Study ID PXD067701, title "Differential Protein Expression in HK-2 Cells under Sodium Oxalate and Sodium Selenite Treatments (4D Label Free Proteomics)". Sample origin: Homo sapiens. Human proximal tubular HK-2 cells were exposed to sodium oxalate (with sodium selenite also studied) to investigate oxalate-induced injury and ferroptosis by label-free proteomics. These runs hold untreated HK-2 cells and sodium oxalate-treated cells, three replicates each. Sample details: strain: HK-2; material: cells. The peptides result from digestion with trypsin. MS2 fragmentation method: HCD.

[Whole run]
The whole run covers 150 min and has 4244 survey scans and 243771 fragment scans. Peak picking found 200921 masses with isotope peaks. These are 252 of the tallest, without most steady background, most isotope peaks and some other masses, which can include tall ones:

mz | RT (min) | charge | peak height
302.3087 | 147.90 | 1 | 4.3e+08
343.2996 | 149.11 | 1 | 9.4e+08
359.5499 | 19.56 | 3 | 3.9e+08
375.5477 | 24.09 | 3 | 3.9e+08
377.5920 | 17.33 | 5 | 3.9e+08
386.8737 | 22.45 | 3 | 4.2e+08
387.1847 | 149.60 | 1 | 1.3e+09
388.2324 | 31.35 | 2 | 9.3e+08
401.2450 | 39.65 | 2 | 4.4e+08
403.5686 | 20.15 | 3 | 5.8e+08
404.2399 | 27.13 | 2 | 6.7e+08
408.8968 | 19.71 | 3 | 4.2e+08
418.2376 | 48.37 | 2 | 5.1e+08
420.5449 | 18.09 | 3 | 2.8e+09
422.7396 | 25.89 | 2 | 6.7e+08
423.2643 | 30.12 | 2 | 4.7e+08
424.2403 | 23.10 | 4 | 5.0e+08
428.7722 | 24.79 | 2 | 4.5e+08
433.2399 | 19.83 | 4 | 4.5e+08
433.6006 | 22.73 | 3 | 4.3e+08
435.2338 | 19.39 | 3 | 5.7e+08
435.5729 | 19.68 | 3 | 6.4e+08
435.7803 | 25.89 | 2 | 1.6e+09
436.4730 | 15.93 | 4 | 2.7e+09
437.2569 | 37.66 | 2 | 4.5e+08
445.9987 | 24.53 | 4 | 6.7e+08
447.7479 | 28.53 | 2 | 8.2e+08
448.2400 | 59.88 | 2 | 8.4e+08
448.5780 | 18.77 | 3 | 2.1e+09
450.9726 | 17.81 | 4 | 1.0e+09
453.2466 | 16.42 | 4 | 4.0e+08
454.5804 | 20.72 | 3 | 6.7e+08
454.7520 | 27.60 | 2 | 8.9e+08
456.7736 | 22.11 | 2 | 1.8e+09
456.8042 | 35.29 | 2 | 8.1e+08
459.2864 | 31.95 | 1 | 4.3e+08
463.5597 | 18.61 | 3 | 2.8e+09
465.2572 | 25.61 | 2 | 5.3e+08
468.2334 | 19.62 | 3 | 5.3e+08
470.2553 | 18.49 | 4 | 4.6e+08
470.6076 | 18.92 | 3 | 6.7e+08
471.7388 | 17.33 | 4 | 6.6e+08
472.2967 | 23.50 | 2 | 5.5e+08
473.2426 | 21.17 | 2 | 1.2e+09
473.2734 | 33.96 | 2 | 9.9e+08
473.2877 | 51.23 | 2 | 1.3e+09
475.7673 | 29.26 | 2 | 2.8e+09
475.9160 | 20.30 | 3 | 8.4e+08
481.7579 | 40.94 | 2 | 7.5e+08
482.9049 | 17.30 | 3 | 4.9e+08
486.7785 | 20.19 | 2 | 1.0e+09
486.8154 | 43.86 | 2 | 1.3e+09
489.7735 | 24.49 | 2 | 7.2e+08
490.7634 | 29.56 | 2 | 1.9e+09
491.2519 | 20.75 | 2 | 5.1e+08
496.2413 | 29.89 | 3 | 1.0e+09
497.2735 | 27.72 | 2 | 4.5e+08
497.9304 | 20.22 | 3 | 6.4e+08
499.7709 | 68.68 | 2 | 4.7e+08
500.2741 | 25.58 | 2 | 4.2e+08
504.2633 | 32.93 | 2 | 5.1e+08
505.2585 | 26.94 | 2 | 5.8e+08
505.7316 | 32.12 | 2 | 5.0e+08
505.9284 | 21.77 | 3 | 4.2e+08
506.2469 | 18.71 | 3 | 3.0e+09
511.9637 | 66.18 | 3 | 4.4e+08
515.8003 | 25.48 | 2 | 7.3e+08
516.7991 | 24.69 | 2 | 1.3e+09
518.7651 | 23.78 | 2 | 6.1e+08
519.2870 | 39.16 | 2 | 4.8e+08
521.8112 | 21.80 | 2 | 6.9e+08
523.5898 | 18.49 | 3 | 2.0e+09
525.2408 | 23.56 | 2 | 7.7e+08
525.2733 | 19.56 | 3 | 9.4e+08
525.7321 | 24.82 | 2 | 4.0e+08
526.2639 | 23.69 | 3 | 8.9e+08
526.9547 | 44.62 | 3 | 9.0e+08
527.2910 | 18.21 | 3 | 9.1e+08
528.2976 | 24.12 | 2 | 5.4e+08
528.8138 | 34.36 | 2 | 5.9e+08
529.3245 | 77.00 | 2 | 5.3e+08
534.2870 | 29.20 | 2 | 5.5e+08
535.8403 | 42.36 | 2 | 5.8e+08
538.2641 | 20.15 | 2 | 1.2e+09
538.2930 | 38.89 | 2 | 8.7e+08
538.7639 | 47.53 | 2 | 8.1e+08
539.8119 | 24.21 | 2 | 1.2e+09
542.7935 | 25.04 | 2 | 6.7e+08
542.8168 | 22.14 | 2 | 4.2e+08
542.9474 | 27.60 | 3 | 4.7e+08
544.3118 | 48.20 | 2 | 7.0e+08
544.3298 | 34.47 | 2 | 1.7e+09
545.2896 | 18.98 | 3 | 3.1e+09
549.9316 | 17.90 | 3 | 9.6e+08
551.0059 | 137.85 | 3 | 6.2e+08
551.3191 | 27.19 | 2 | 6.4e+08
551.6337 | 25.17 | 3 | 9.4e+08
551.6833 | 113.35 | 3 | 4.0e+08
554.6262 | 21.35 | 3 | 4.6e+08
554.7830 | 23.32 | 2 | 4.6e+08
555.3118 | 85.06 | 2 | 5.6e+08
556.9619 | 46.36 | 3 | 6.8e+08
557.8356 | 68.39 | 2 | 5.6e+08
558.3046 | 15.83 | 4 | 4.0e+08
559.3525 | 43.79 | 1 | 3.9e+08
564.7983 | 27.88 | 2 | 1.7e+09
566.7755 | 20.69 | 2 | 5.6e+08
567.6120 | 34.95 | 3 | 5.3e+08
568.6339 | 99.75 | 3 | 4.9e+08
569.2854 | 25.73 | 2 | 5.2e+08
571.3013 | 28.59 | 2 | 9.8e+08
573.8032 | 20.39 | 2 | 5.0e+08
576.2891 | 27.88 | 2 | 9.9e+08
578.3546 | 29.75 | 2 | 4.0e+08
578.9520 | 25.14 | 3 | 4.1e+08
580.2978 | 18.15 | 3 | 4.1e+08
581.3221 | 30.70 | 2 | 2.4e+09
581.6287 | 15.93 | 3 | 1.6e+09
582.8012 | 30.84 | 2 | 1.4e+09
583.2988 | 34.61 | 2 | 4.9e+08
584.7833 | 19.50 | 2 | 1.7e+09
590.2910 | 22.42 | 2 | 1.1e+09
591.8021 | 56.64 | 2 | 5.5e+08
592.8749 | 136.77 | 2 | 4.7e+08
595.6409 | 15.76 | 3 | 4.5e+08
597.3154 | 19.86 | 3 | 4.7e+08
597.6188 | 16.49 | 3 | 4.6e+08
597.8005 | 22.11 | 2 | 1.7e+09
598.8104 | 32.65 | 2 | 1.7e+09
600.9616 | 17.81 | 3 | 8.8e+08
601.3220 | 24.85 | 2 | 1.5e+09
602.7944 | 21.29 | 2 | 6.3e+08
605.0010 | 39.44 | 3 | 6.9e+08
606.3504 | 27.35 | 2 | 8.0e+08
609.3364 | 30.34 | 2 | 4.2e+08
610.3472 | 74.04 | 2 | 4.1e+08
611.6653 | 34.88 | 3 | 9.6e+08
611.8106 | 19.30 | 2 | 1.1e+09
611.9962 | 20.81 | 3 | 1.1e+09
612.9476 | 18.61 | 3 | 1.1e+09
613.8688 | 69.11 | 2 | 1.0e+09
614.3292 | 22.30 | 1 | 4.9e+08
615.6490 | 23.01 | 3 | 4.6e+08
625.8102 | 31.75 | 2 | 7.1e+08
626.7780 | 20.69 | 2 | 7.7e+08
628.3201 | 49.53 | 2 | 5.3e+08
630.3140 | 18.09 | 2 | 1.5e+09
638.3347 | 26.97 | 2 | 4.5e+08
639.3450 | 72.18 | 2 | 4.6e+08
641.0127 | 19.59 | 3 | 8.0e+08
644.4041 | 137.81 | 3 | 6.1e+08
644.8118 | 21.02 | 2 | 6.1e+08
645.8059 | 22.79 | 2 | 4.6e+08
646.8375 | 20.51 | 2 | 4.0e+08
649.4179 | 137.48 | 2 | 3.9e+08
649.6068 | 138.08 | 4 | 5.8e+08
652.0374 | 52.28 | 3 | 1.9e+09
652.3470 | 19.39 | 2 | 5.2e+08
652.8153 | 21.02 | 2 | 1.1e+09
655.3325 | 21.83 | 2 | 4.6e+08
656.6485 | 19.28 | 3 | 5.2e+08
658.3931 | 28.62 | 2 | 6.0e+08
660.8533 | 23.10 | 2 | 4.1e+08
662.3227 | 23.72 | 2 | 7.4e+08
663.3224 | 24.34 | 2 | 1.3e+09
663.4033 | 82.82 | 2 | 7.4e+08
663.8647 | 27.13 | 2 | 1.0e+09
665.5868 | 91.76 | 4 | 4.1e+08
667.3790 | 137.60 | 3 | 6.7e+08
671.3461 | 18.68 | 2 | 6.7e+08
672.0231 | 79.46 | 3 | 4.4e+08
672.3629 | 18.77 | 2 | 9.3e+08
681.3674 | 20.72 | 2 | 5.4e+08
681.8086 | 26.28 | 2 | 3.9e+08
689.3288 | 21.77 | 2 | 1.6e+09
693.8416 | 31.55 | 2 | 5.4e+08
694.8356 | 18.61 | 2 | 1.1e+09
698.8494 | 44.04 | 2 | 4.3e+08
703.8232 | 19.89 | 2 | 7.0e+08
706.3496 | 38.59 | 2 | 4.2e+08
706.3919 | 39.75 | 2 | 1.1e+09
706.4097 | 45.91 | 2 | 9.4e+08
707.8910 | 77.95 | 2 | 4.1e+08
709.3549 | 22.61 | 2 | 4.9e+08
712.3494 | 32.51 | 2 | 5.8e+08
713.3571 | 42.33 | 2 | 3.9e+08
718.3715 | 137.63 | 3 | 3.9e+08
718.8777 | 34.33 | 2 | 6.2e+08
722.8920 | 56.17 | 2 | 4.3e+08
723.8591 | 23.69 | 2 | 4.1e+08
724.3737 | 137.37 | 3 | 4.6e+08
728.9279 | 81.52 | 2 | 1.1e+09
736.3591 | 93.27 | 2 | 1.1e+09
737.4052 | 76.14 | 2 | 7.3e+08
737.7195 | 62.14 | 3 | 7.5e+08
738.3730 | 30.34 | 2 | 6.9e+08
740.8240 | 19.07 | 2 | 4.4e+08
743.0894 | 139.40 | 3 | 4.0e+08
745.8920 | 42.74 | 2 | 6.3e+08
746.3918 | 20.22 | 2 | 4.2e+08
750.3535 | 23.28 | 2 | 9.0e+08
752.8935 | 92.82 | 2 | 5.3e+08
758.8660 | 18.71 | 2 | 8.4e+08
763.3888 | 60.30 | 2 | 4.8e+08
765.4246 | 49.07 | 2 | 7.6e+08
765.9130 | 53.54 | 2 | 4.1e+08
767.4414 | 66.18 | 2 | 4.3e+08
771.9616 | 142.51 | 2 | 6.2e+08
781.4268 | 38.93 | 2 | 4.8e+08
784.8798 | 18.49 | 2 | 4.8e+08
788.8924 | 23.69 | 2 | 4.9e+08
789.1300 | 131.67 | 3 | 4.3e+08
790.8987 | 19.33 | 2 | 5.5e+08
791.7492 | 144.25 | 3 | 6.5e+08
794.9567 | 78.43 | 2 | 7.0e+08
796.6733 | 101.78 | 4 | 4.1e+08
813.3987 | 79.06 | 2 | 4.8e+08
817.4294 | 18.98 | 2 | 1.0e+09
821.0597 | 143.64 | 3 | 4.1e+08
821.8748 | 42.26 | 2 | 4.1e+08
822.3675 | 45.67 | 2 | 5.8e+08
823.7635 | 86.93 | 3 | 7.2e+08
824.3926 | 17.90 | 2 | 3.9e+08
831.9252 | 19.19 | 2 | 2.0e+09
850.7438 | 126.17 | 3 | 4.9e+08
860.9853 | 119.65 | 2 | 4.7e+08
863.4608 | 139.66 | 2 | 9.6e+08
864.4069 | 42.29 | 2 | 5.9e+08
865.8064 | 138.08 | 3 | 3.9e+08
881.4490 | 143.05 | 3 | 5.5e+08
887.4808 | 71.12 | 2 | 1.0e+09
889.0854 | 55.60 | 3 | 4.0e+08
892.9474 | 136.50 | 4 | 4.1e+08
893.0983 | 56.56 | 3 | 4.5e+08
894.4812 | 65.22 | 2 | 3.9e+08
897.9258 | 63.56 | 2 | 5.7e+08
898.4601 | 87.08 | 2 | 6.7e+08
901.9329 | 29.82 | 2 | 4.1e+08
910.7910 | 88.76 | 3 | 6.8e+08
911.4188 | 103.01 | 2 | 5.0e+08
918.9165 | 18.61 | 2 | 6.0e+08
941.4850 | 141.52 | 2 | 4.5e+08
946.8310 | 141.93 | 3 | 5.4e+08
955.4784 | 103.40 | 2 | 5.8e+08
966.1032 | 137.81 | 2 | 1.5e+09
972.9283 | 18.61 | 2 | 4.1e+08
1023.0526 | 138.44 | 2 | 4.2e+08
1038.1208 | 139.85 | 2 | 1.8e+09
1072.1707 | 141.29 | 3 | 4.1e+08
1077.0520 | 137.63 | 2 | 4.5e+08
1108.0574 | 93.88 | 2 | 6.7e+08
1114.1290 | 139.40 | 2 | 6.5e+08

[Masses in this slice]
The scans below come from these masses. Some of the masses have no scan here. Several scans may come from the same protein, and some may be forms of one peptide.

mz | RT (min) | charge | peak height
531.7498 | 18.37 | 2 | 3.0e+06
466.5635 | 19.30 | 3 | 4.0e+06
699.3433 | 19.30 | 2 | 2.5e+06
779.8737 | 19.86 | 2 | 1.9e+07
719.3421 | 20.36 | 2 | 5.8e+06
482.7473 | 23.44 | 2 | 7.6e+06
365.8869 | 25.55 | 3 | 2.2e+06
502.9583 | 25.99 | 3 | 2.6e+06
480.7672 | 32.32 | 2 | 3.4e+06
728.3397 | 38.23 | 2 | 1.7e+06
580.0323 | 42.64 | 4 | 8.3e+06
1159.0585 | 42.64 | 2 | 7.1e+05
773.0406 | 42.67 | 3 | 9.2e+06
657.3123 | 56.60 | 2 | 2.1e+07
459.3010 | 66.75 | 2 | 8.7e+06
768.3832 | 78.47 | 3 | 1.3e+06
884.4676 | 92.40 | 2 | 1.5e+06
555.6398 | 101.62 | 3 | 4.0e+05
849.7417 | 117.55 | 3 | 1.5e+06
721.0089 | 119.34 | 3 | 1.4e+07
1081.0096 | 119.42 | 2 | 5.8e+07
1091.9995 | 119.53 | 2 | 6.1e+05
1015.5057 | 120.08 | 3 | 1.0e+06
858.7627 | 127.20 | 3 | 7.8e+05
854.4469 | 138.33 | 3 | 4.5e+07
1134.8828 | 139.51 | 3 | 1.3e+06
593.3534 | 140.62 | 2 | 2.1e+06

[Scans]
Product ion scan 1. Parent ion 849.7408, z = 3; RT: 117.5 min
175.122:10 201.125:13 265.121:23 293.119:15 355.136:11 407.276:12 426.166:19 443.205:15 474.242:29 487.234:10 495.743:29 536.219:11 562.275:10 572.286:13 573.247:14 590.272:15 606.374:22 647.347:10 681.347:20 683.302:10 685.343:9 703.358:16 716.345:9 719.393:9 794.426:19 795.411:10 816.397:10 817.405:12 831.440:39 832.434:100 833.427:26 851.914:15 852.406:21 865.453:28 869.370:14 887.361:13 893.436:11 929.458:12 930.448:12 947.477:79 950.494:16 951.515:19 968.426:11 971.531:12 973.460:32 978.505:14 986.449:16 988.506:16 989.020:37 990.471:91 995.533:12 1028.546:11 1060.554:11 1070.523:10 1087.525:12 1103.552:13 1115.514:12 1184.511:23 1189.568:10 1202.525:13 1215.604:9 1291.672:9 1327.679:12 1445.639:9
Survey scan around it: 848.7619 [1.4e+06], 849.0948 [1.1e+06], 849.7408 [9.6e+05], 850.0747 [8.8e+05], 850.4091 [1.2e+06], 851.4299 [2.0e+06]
Candidate: EYFGGFGEVESIELPMDNKTNK(carb)
Reliability: 25%
Close rivals: EYFGGFGEVESIELPMDNK(carb)TNK, 15%
Assigned peaks (top candidate):
647.347 → y5
990.471 → y8
495.743 → y8(2+)
1103.552 → y9
293.119 → b2
887.361 → b8
973.460 → y8-NH3
1327.679 → y11-H2O
536.219 → b5-H2O
968.426 → b9-H2O
1184.511 → b11-H2O
265.121 → a2

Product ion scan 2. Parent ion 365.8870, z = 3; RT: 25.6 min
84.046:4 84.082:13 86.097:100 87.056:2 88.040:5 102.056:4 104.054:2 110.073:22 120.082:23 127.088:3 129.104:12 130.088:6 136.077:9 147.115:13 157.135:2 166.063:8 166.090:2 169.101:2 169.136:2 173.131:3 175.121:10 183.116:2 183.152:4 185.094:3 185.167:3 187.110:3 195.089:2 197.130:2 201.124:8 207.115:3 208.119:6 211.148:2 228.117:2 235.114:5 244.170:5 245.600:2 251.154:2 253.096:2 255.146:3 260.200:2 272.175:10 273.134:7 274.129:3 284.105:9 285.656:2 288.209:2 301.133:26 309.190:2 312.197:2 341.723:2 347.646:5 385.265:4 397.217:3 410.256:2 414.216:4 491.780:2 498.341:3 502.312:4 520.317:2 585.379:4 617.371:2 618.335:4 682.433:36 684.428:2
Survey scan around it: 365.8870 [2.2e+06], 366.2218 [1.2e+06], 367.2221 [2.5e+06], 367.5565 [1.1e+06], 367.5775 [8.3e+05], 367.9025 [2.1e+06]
Candidate: IYHPSILPR
Reliability: 98%
Assigned peaks:
175.121 → y1
272.175 → y2
498.341 → y4
585.379 → y5
682.433 → y6
341.723 → y6(2+)
491.780 → y8(2+)
414.216 → b3
255.146 → y2-NH3
173.131 → internal-SI-CO
183.116 → internal-SI-H2O
183.152 → internal-LP-CO
185.094 → internal-PS
201.124 → internal-SI
211.148 → internal-LP
301.133 → internal-YH
86.097 → imm L/I
110.073 → imm H
136.077 → imm Y

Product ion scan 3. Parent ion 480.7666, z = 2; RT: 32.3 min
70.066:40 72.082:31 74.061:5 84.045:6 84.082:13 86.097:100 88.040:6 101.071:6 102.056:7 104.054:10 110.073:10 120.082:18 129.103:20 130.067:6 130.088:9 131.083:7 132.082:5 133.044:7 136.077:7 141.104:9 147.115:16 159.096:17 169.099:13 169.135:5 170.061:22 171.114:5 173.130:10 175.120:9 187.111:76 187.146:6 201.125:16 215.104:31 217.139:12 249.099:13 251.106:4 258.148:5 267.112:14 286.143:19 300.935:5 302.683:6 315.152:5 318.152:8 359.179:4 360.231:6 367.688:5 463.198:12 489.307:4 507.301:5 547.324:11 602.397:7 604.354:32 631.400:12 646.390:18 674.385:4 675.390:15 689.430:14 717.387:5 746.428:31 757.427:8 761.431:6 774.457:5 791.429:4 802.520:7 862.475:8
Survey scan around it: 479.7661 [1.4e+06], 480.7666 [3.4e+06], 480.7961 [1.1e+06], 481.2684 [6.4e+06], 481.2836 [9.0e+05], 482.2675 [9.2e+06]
Candidate: DVAAPFGGVK
Reliability: 99%
Assigned peaks:
147.115 → y1
360.231 → y4
507.301 → y5
604.354 → y6
302.683 → y6(2+)
675.390 → y7
746.428 → y8
215.104 → b2
286.143 → b3
129.103 → y1-H2O
130.088 → y1-NH3
88.040 → a1
187.111 → a2
258.148 → a3
70.066 → imm P
72.082 → imm V
84.082 → imm K-NH3
120.082 → imm F

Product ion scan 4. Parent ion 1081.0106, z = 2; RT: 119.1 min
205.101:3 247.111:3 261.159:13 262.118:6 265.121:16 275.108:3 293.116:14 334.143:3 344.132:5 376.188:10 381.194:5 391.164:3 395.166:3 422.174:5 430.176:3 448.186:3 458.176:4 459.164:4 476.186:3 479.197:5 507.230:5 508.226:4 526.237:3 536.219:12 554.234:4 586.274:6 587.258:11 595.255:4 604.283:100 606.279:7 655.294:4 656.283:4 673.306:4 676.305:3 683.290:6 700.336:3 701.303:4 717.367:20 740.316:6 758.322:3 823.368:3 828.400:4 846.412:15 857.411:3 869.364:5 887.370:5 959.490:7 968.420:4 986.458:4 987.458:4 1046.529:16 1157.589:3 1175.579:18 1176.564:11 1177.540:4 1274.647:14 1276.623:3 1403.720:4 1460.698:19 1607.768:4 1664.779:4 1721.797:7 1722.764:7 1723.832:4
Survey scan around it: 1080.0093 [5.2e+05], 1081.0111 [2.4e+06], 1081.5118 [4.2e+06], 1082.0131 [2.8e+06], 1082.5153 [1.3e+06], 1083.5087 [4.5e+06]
Candidate: EYFGGFGEVESIELPMDNK
Reliability: 99%
Assigned peaks:
261.159 → y2
376.188 → y3
507.230 → y4
604.283 → y5
717.367 → y6
846.412 → y7
959.490 → y8
1046.529 → y9
1175.579 → y10
1274.647 → y11
1460.698 → y13
1607.768 → y14
1664.779 → y15
1721.797 → y16
293.116 → b2
554.234 → b5
701.303 → b6
758.322 → b7
887.370 → b8
586.274 → y5-H2O
587.258 → y5-NH3
700.336 → y6-NH3
828.400 → y7-H2O
275.108 → b2-H2O
422.174 → b3-H2O
479.197 → b4-H2O
536.219 → b5-H2O
683.290 → b6-H2O
740.316 → b7-H2O
869.364 → b8-H2O
968.420 → b9-H2O
265.121 → a2
526.237 → a5
673.306 → a6
205.101 → internal-FG
334.143 → internal-FGE
344.132 → internal-PMD
391.164 → internal-GFGE
458.176 → internal-PMDN

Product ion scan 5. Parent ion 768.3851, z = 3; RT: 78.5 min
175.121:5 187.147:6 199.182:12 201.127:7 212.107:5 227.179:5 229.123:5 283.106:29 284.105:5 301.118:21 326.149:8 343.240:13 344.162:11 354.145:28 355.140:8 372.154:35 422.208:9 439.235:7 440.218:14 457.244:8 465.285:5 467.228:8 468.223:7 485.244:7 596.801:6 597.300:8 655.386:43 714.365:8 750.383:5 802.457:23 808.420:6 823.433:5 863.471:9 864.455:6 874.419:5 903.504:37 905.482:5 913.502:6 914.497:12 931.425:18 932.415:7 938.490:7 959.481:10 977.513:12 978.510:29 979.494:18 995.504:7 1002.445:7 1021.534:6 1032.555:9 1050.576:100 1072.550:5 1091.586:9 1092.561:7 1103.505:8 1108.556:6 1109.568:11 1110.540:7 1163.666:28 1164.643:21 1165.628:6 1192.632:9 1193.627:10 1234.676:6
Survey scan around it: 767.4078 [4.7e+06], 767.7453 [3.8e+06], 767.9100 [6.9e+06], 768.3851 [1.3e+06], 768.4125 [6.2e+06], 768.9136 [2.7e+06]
Candidate: KDIEDTLSGIQTAGC(cam)GSTFFR
Reliability: 85%
Assigned peaks:
175.121 → y1
714.365 → y6
931.425 → y8
1002.445 → y9
1103.505 → y10
959.481 → b9
1072.550 → b10

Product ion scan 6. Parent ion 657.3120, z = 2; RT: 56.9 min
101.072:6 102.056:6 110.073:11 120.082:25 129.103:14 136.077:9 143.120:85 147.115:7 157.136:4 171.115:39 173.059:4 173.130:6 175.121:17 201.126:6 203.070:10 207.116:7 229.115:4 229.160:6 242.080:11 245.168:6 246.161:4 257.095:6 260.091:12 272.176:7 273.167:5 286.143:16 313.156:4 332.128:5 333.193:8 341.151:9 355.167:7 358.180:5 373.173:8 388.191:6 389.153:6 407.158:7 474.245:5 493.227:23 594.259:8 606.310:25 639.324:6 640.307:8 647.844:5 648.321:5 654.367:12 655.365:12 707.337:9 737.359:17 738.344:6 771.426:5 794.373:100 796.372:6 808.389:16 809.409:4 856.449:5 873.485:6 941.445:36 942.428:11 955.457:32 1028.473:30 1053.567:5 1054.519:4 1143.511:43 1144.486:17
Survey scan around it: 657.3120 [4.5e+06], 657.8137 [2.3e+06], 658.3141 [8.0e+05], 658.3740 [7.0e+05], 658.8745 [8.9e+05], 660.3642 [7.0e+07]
Candidate: DGSVFTLC(cam)QMR
Reliability: 99%
Assigned peaks:
175.121 → y1
594.259 → y4
707.337 → y5
808.389 → y6
955.457 → y7
1054.519 → y8
173.059 → b2
260.091 → b3
242.080 → b3-H2O
341.151 → b4-H2O
101.072 → imm Q
120.082 → imm F

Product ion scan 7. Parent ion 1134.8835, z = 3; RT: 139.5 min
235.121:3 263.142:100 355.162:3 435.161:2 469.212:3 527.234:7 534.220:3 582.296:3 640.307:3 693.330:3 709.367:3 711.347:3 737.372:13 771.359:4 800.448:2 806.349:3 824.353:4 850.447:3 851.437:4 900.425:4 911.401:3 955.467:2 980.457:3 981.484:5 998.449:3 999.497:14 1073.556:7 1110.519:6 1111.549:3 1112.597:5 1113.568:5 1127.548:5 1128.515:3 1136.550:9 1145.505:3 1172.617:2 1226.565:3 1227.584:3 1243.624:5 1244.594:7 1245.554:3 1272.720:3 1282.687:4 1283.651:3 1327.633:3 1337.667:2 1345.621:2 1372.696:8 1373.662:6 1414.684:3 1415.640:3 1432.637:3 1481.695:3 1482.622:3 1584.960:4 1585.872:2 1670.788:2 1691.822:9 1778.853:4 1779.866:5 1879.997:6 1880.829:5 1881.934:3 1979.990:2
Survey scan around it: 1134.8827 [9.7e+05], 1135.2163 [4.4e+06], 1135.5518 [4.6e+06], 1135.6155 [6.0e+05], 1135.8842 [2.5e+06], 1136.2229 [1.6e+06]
Candidate: unknown

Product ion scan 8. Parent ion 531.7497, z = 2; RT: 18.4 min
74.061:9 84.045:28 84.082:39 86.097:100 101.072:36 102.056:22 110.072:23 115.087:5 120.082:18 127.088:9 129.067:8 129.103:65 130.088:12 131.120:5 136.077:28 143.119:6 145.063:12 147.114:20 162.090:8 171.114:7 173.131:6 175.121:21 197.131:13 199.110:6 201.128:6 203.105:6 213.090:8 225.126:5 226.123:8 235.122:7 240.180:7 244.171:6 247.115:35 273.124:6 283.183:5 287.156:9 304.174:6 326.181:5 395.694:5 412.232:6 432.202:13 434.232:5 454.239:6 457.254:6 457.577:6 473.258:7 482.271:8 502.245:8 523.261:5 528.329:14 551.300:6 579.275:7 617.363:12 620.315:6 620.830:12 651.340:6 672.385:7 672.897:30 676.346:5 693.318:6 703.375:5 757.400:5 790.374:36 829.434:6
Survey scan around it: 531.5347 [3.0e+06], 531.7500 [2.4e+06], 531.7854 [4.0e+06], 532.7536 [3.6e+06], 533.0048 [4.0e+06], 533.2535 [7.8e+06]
Candidate: SGQPNFPC(cam)R
Reliability: 90%
Assigned peaks:
175.121 → y1
432.202 → y3
579.275 → y4
693.318 → y5
790.374 → y6
395.694 → y6(2+)
145.063 → b2
273.124 → b3
84.045 → imm Q-NH3
101.072 → imm Q
120.082 → imm F

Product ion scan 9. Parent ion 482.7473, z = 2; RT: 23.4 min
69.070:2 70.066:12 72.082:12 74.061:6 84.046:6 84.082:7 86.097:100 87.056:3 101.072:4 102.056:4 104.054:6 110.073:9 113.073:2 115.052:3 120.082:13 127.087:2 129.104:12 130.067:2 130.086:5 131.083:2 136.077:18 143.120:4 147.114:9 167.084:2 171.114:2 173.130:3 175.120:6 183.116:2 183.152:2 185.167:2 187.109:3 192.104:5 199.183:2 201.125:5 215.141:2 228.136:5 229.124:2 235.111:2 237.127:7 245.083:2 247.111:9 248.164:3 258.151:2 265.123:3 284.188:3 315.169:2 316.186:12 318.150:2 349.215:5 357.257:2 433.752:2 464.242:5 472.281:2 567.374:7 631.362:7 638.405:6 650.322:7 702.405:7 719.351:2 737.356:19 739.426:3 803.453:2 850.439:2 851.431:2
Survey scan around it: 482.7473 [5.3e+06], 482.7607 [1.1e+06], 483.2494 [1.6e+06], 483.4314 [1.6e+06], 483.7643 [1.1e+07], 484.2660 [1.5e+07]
Candidate: GGLSWDTTK
Reliability: 99%
Assigned peaks:
147.114 → y1
248.164 → y2
349.215 → y3
464.242 → y4
650.322 → y5
737.356 → y6
850.439 → y7
115.052 → b2
228.136 → b3
315.169 → b4
129.104 → y1-H2O
130.086 → y1-NH3
719.351 → y6-H2O
87.056 → a2
143.120 → internal-GL-CO
171.114 → internal-GL
173.130 → internal-LS-CO
183.116 → internal-LS-H2O
201.125 → internal-LS
74.061 → imm T
84.082 → imm K-NH3
86.097 → imm L/I

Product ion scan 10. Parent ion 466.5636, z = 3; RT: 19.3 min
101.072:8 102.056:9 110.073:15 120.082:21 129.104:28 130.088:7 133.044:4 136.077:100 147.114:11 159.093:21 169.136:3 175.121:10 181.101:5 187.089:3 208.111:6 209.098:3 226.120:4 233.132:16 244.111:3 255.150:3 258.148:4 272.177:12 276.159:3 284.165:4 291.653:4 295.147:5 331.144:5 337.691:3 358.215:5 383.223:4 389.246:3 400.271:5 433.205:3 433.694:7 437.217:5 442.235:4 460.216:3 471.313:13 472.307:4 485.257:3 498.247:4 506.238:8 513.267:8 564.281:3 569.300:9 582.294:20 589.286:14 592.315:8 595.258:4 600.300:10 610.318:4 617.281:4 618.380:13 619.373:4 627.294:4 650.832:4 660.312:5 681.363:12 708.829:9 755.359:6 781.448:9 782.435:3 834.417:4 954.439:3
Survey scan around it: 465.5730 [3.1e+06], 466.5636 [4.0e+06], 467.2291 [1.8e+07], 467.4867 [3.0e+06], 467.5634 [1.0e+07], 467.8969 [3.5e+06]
Candidate: SGWLAQQEDAHR
Reliability: 85%
Assigned peaks:
175.121 → y1
383.223 → y3
498.247 → y4
627.294 → y5
755.359 → y6
954.439 → y8
331.144 → b3
433.205 → y7-H2O(2+)
433.694 → y7-NH3(2+)
101.072 → imm Q
102.056 → imm E
110.073 → imm H
159.093 → imm W

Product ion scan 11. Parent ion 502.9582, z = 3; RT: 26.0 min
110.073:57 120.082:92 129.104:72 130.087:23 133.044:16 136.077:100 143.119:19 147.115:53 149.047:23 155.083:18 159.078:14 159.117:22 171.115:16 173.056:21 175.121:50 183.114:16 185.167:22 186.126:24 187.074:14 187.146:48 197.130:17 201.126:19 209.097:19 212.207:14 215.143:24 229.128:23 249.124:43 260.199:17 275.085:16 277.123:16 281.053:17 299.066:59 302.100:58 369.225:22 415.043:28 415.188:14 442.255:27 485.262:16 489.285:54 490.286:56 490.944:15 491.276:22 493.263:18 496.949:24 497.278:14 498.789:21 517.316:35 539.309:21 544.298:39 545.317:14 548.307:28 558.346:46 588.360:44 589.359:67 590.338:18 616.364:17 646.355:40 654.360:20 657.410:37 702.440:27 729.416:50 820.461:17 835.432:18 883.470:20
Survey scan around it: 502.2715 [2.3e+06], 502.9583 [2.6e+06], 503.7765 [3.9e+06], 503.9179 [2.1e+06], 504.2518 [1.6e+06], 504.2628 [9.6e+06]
Candidate: QPSVVLSAAHTVAAR
Reliability: 55%
Close rivals: GELITYNLTELIK, 5%
Assigned peaks (top candidate):
175.121 → y1
517.316 → y5
654.360 → y6
883.470 → y9
498.789 → y10(2+)
548.307 → y11(2+)
229.128 → y2-NH3
539.309 → y11-H2O(2+)
496.949 → precursor-H2O(3+)
497.278 → precursor-NH3(3+)
110.073 → imm H

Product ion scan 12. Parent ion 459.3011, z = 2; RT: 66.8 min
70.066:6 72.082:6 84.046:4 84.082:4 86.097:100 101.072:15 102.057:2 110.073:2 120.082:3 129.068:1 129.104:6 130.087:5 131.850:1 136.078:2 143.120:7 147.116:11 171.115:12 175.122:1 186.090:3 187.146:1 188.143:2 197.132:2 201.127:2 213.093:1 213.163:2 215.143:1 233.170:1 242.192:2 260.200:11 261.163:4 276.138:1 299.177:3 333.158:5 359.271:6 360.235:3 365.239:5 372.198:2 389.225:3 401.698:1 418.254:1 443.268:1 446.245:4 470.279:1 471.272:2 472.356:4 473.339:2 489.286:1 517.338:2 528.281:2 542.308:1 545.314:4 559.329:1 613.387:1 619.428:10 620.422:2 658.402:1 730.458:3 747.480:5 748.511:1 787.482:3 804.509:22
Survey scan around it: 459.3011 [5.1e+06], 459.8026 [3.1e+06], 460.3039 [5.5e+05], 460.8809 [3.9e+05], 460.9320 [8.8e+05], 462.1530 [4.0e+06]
Candidate: LGQFLVLK
Reliability: 99%
Assigned peaks:
147.116 → y1
260.200 → y2
359.271 → y3
472.356 → y4
619.428 → y5
747.480 → y6
804.509 → y7
171.115 → b2
299.177 → b3
446.245 → b4
559.329 → b5
658.402 → b6
129.104 → y1-H2O
130.087 → y1-NH3
242.192 → y2-H2O
730.458 → y6-NH3
787.482 → y7-NH3
542.308 → b5-NH3
143.120 → a2
418.254 → a4
186.090 → internal-GQ
213.163 → internal-LV
233.170 → internal-FL-CO
261.163 → internal-FL
276.138 → internal-QF
333.158 → internal-GQF
360.235 → internal-FLV
389.225 → internal-QFL
72.082 → imm V
84.046 → imm Q-NH3
84.082 → imm K-NH3
86.097 → imm L/I
101.072 → imm Q
120.082 → imm F

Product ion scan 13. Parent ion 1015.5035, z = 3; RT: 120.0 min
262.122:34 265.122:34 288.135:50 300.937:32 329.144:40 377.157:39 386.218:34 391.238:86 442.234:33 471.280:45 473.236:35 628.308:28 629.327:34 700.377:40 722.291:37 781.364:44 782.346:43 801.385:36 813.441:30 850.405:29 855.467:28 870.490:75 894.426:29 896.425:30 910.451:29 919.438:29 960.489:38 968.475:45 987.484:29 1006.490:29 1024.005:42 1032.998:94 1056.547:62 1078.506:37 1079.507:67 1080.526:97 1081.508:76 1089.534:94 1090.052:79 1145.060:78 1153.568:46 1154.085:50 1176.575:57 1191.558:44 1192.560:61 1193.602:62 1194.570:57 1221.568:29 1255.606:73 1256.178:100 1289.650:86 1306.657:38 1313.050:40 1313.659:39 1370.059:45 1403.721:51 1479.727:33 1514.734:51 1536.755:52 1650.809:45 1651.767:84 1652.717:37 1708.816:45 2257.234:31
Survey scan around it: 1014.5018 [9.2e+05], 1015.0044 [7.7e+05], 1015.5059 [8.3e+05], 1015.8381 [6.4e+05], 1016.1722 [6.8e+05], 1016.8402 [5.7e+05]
Candidate: GTFNDGFQIEVQGHTDELWGLATHPFK
Reliability: 90%
Assigned peaks:
629.327 → y5
700.377 → y6
813.441 → y7
1056.547 → y9
1514.734 → y13
1708.816 → y15
968.475 → y17(2+)
1032.998 → y18(2+)
1089.534 → y19(2+)
1153.568 → y20(2+)
1255.606 → y22(2+)
1024.005 → y18-H2O(2+)
1080.526 → y19-H2O(2+)
1145.060 → y20-NH3(2+)
288.135 → b3-H2O

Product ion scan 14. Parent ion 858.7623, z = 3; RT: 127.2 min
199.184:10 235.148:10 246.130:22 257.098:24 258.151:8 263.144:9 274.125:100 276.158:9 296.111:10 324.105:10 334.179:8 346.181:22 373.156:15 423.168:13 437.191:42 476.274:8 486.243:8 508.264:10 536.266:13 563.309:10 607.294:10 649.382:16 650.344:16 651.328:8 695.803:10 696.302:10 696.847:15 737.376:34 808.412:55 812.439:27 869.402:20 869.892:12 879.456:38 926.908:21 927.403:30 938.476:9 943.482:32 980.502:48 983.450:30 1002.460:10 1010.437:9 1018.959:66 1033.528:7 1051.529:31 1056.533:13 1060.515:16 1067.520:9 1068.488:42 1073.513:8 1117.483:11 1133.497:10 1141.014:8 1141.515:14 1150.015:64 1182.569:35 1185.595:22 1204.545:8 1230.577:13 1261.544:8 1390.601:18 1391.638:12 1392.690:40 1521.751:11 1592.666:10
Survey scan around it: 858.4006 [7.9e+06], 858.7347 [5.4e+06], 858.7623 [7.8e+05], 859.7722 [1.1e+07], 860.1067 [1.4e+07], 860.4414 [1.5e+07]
Candidate: no peptide assigned

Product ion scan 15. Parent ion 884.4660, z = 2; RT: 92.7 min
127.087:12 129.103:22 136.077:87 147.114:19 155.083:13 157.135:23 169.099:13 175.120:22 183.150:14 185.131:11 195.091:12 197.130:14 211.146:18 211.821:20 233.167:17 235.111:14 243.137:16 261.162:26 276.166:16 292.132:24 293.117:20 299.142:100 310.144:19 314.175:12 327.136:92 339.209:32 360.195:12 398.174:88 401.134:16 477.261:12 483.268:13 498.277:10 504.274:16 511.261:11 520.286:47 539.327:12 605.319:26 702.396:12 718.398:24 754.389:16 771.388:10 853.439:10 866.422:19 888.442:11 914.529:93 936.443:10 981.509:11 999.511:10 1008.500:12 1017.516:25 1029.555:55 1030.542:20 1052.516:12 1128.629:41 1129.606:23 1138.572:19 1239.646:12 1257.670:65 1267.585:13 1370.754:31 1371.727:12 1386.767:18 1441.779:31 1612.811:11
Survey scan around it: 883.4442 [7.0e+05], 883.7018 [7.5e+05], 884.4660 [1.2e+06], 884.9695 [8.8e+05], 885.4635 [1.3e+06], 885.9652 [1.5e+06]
Candidate: YYAIEVDPVLTVEEK
Reliability: 99%
Assigned peaks:
147.114 → y1
504.274 → y4
605.319 → y5
718.398 → y6
914.529 → y8
1029.555 → y9
1128.629 → y10
1257.670 → y11
1370.754 → y12
1441.779 → y13
327.136 → b2
398.174 → b3
511.261 → b4
129.103 → y1-H2O
1239.646 → y11-H2O
299.142 → a2
157.135 → internal-AI-CO
185.131 → internal-AI
197.130 → internal-PV
235.111 → internal-YA
243.137 → internal-IE
314.175 → internal-AIE
136.077 → imm Y

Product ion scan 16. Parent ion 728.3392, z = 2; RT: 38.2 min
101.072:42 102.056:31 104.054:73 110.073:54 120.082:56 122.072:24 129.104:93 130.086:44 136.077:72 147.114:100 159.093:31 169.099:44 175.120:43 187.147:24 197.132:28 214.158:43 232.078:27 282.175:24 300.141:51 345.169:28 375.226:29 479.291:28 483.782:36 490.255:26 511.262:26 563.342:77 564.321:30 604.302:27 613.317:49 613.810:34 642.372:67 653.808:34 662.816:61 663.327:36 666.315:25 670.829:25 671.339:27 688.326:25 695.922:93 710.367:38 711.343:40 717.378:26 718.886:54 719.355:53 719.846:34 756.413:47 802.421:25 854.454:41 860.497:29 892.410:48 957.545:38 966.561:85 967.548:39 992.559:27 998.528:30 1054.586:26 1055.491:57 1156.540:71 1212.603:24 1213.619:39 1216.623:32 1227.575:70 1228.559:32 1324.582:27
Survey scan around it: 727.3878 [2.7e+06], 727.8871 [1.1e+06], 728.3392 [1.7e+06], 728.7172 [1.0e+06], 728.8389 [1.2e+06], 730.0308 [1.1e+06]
Candidate: MPATYC(cam)EIDLDK
Reliability: 99%
Assigned peaks:
147.114 → y1
375.226 → y3
490.255 → y4
892.410 → y7
1055.491 → y8
1156.540 → y9
1227.575 → y10
662.816 → y11(2+)
300.141 → b3
129.104 → y1-H2O
130.086 → y1-NH3
653.808 → y11-H2O(2+)
102.056 → imm E
104.054 → imm M
136.077 → imm Y

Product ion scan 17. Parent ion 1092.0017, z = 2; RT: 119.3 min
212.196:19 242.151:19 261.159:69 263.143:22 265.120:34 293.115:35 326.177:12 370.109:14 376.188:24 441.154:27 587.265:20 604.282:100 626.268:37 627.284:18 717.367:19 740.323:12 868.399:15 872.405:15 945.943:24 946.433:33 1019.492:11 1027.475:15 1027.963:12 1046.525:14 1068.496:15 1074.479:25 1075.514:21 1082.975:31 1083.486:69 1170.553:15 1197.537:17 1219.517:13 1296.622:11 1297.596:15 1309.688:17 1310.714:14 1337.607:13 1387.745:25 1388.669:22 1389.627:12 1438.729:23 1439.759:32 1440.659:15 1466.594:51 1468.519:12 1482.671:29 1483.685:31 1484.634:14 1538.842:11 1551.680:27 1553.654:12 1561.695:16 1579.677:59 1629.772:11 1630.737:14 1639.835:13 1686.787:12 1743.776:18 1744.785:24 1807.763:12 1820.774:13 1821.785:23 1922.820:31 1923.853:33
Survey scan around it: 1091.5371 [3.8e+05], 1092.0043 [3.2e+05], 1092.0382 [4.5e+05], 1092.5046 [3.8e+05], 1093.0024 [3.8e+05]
Against scan 4, the neutral mass is about 21.98 Da heavier. Recurring here: that scan's b2, y2, y3, y5 and y6. Shifted by that mass: scan 4's y7 to 868.399, y9 to 1068.496, y10 to 1197.537, y11 to 1296.622, y13 to 1482.671.
Candidate: EYFGGFGEVESIELPMDNK with a sodium ion in place of a proton (+21.982 Da) (unlocalised)
Reliability: 90%
Assigned peaks:
261.159 → y2
376.188 → y3
604.282 → y5
717.367 → y6
868.399 → y7
1068.496 → y9
1197.537 → y10
1296.622 → y11
1482.671 → y13
1629.772 → y14
1686.787 → y15
1743.776 → y16
872.405 → y16(2+)
945.943 → y17(2+)
1027.475 → y18(2+)
293.115 → b2
1466.594 → b13
1579.677 → b14
1807.763 → b16
1922.820 → b17
587.265 → y5-NH3
740.323 → b7-H2O
1297.596 → b12-H2O
1561.695 → b14-H2O
265.120 → a2
1082.975 → precursor-H2O(2+)
1083.486 → precursor-NH3(2+)
1483.685 → y13 13C
1744.785 → y16 13C

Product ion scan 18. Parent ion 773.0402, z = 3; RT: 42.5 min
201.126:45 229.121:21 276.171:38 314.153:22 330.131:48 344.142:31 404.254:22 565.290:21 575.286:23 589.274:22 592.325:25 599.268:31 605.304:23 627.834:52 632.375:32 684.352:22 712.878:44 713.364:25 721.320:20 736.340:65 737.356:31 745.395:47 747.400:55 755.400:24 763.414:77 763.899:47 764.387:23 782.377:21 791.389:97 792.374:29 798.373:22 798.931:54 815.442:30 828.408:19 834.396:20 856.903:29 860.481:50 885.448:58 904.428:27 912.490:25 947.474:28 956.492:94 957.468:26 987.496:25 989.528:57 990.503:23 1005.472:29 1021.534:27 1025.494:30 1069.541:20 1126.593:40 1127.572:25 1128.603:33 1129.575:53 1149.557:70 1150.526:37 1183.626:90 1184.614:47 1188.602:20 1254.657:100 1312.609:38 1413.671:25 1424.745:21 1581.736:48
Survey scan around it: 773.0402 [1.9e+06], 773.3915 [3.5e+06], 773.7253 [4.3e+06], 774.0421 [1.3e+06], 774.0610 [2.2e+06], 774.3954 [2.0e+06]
Candidate: FKDDVMPATYC(cam)EIDLDKEK
Reliability: 99%
Assigned peaks:
404.254 → y3
632.375 → y5
747.400 → y6
860.481 → y7
989.528 → y8
1149.557 → y9
575.286 → y9(2+)
1312.609 → y10
1413.671 → y11
1581.736 → y13
791.389 → y13(2+)
856.903 → y14(2+)
276.171 → b2
605.304 → b5
736.340 → b6
904.428 → b8
1005.472 → b9
782.377 → y13-H2O(2+)
1150.526 → b10-H2O
330.131 → internal-DDV

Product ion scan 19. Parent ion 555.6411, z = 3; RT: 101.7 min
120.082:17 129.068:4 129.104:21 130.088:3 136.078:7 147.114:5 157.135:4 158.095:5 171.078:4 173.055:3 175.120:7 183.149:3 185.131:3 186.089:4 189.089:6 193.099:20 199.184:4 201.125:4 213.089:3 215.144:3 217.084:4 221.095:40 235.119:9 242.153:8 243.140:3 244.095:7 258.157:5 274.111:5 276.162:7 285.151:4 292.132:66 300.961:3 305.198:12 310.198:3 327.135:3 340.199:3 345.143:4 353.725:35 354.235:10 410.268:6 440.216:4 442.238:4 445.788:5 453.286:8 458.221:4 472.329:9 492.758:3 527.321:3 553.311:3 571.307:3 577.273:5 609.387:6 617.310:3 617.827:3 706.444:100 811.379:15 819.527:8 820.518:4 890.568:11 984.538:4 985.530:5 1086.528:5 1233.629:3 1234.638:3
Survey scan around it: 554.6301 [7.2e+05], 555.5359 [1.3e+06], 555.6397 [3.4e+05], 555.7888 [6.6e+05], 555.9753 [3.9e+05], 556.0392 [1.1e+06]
Candidate: no peptide assigned

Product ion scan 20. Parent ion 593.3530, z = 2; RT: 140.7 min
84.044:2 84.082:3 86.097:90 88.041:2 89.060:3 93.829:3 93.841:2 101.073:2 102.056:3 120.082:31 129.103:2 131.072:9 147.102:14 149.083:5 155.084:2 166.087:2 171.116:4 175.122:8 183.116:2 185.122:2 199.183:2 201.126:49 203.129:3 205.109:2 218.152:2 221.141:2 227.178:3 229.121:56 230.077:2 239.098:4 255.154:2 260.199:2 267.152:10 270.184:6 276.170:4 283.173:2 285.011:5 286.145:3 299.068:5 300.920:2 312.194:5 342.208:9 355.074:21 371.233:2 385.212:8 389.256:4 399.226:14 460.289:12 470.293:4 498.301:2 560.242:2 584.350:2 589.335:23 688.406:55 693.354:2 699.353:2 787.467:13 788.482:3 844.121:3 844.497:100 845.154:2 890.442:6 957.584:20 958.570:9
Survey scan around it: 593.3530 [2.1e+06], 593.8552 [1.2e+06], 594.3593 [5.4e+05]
Candidate: DLIGVVEALTR
Reliability: 99%
Assigned peaks:
175.122 → y1
276.170 → y2
389.256 → y3
460.289 → y4
589.335 → y5
688.406 → y6
787.467 → y7
844.497 → y8
957.584 → y9
229.121 → b2
342.208 → b3
399.226 → b4
498.301 → b5
470.293 → y9-H2O(2+)
88.041 → a1
201.126 → a2
371.233 → a4
584.350 → precursor-H2O(2+)
171.116 → internal-IG
199.183 → internal-LI-CO
227.178 → internal-LI
270.184 → internal-IGV
385.212 → internal-GVVE
84.044 → imm E-H2O
86.097 → imm L/I
102.056 → imm E

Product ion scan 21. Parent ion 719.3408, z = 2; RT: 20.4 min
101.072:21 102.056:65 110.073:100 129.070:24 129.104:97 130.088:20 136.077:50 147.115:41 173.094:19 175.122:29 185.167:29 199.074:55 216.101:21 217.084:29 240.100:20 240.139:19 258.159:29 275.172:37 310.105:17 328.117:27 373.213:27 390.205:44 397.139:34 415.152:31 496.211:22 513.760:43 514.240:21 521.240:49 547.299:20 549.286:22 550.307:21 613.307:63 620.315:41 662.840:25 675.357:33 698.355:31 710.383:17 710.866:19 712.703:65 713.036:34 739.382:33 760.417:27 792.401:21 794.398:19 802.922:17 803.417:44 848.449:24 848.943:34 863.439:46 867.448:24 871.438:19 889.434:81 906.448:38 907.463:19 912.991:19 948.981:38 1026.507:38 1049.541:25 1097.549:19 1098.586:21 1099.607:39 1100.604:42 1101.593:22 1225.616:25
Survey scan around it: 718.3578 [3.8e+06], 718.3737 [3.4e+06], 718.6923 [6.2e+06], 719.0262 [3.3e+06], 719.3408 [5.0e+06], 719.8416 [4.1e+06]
Candidate: ESESVDK(carb)VMDQK
Reliability: 90%
Assigned peaks:
147.115 → y1
275.172 → y2
390.205 → y3
521.240 → y4
620.315 → y5
906.448 → y7
217.084 → b2
129.104 → y1-H2O
130.088 → y1-NH3
199.074 → b2-H2O
328.117 → b3-H2O
415.152 → b4-H2O
102.056 → a1
101.072 → imm Q

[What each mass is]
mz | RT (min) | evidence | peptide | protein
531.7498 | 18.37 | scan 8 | SGQPNFPC(cam)R | TM9SF3
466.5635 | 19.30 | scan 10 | SGWLAQQEDAHR | PNPLA6
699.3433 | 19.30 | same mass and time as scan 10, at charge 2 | SGWLAQQEDAHR | PNPLA6
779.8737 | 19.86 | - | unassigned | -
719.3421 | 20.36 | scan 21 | ESESVDK(carb)VMDQK | HNRNPD
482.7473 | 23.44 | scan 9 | GGLSWDTTK | HNRNPD
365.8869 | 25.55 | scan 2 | IYHPSILPR | ALDH1L2 (or a close relative)
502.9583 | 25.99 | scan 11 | QPSVVLSAAHTVAAR (uncertain) | PNPLA6, if the peptide is right
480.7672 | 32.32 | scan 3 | DVAAPFGGVK | ALDH1L2
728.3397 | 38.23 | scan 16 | MPATYC(cam)EIDLDK | TM9SF3
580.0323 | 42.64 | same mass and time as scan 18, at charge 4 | FKDDVMPATYC(cam)EIDLDKEK | TM9SF3
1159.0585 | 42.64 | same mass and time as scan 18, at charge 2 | FKDDVMPATYC(cam)EIDLDKEK | TM9SF3
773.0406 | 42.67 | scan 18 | FKDDVMPATYC(cam)EIDLDKEK | TM9SF3
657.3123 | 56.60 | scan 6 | DGSVFTLC(cam)QMR | EML4
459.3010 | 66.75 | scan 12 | LGQFLVLK | BANF1
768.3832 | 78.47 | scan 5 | KDIEDTLSGIQTAGC(cam)GSTFFR | MICU2
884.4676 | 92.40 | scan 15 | YYAIEVDPVLTVEEK | NT5C3A
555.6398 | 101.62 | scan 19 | unassigned | -
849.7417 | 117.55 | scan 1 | EYFGGFGEVESIELPMDNKTNK(carb) (only a guess) | HNRNPD, if the peptide is right
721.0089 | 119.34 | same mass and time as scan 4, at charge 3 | EYFGGFGEVESIELPMDNK | HNRNPD
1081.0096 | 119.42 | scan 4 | EYFGGFGEVESIELPMDNK | HNRNPD
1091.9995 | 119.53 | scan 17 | EYFGGFGEVESIELPMDNK + a sodium ion in place of a proton (+21.982 Da) (site open) | HNRNPD
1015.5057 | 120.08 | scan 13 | GTFNDGFQIEVQGHTDELWGLATHPFK | EML4
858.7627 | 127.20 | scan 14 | unassigned | -
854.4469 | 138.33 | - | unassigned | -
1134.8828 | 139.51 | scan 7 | unassigned | -
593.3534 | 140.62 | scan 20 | DLIGVVEALTR | PNPLA6

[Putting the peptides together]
- Scans 2 and 3: 2 peptides of Mitochondrial 10-formyltetrahydrofolate dehydrogenase (ALDH1L2, Q3SY69). These scans cover residues 126-134 and 888-897 of its 923 residues. 1 of the peptides could also come from a close relative.
- Scans 4, 9, 17 and 21: 3 peptides of Heterogeneous nuclear ribonucleoprotein D0 (HNRNPD, Q14103). These scans cover residues 102-110, 147-158 and 200-218 of its 355 residues. Scan 1 may belong here too.
- Scans 6 and 13: 2 peptides of Echinoderm microtubule-associated protein-like 4 (EML4, Q9HC35). These scans cover residues 509-519 and 578-604 of its 981 residues.
- Scans 8, 16 and 18: 3 peptides of Transmembrane 9 superfamily member 3 (TM9SF3, Q9HD45). These scans cover residues 98-116 and 421-429 of its 589 residues.
- Scans 10 and 20: 2 peptides of Patatin-like phospholipase domain-containing protein 6 (PNPLA6, Q8IY17). These scans cover residues 695-705 and 839-850 of its 1375 residues. Scan 11 may belong here too.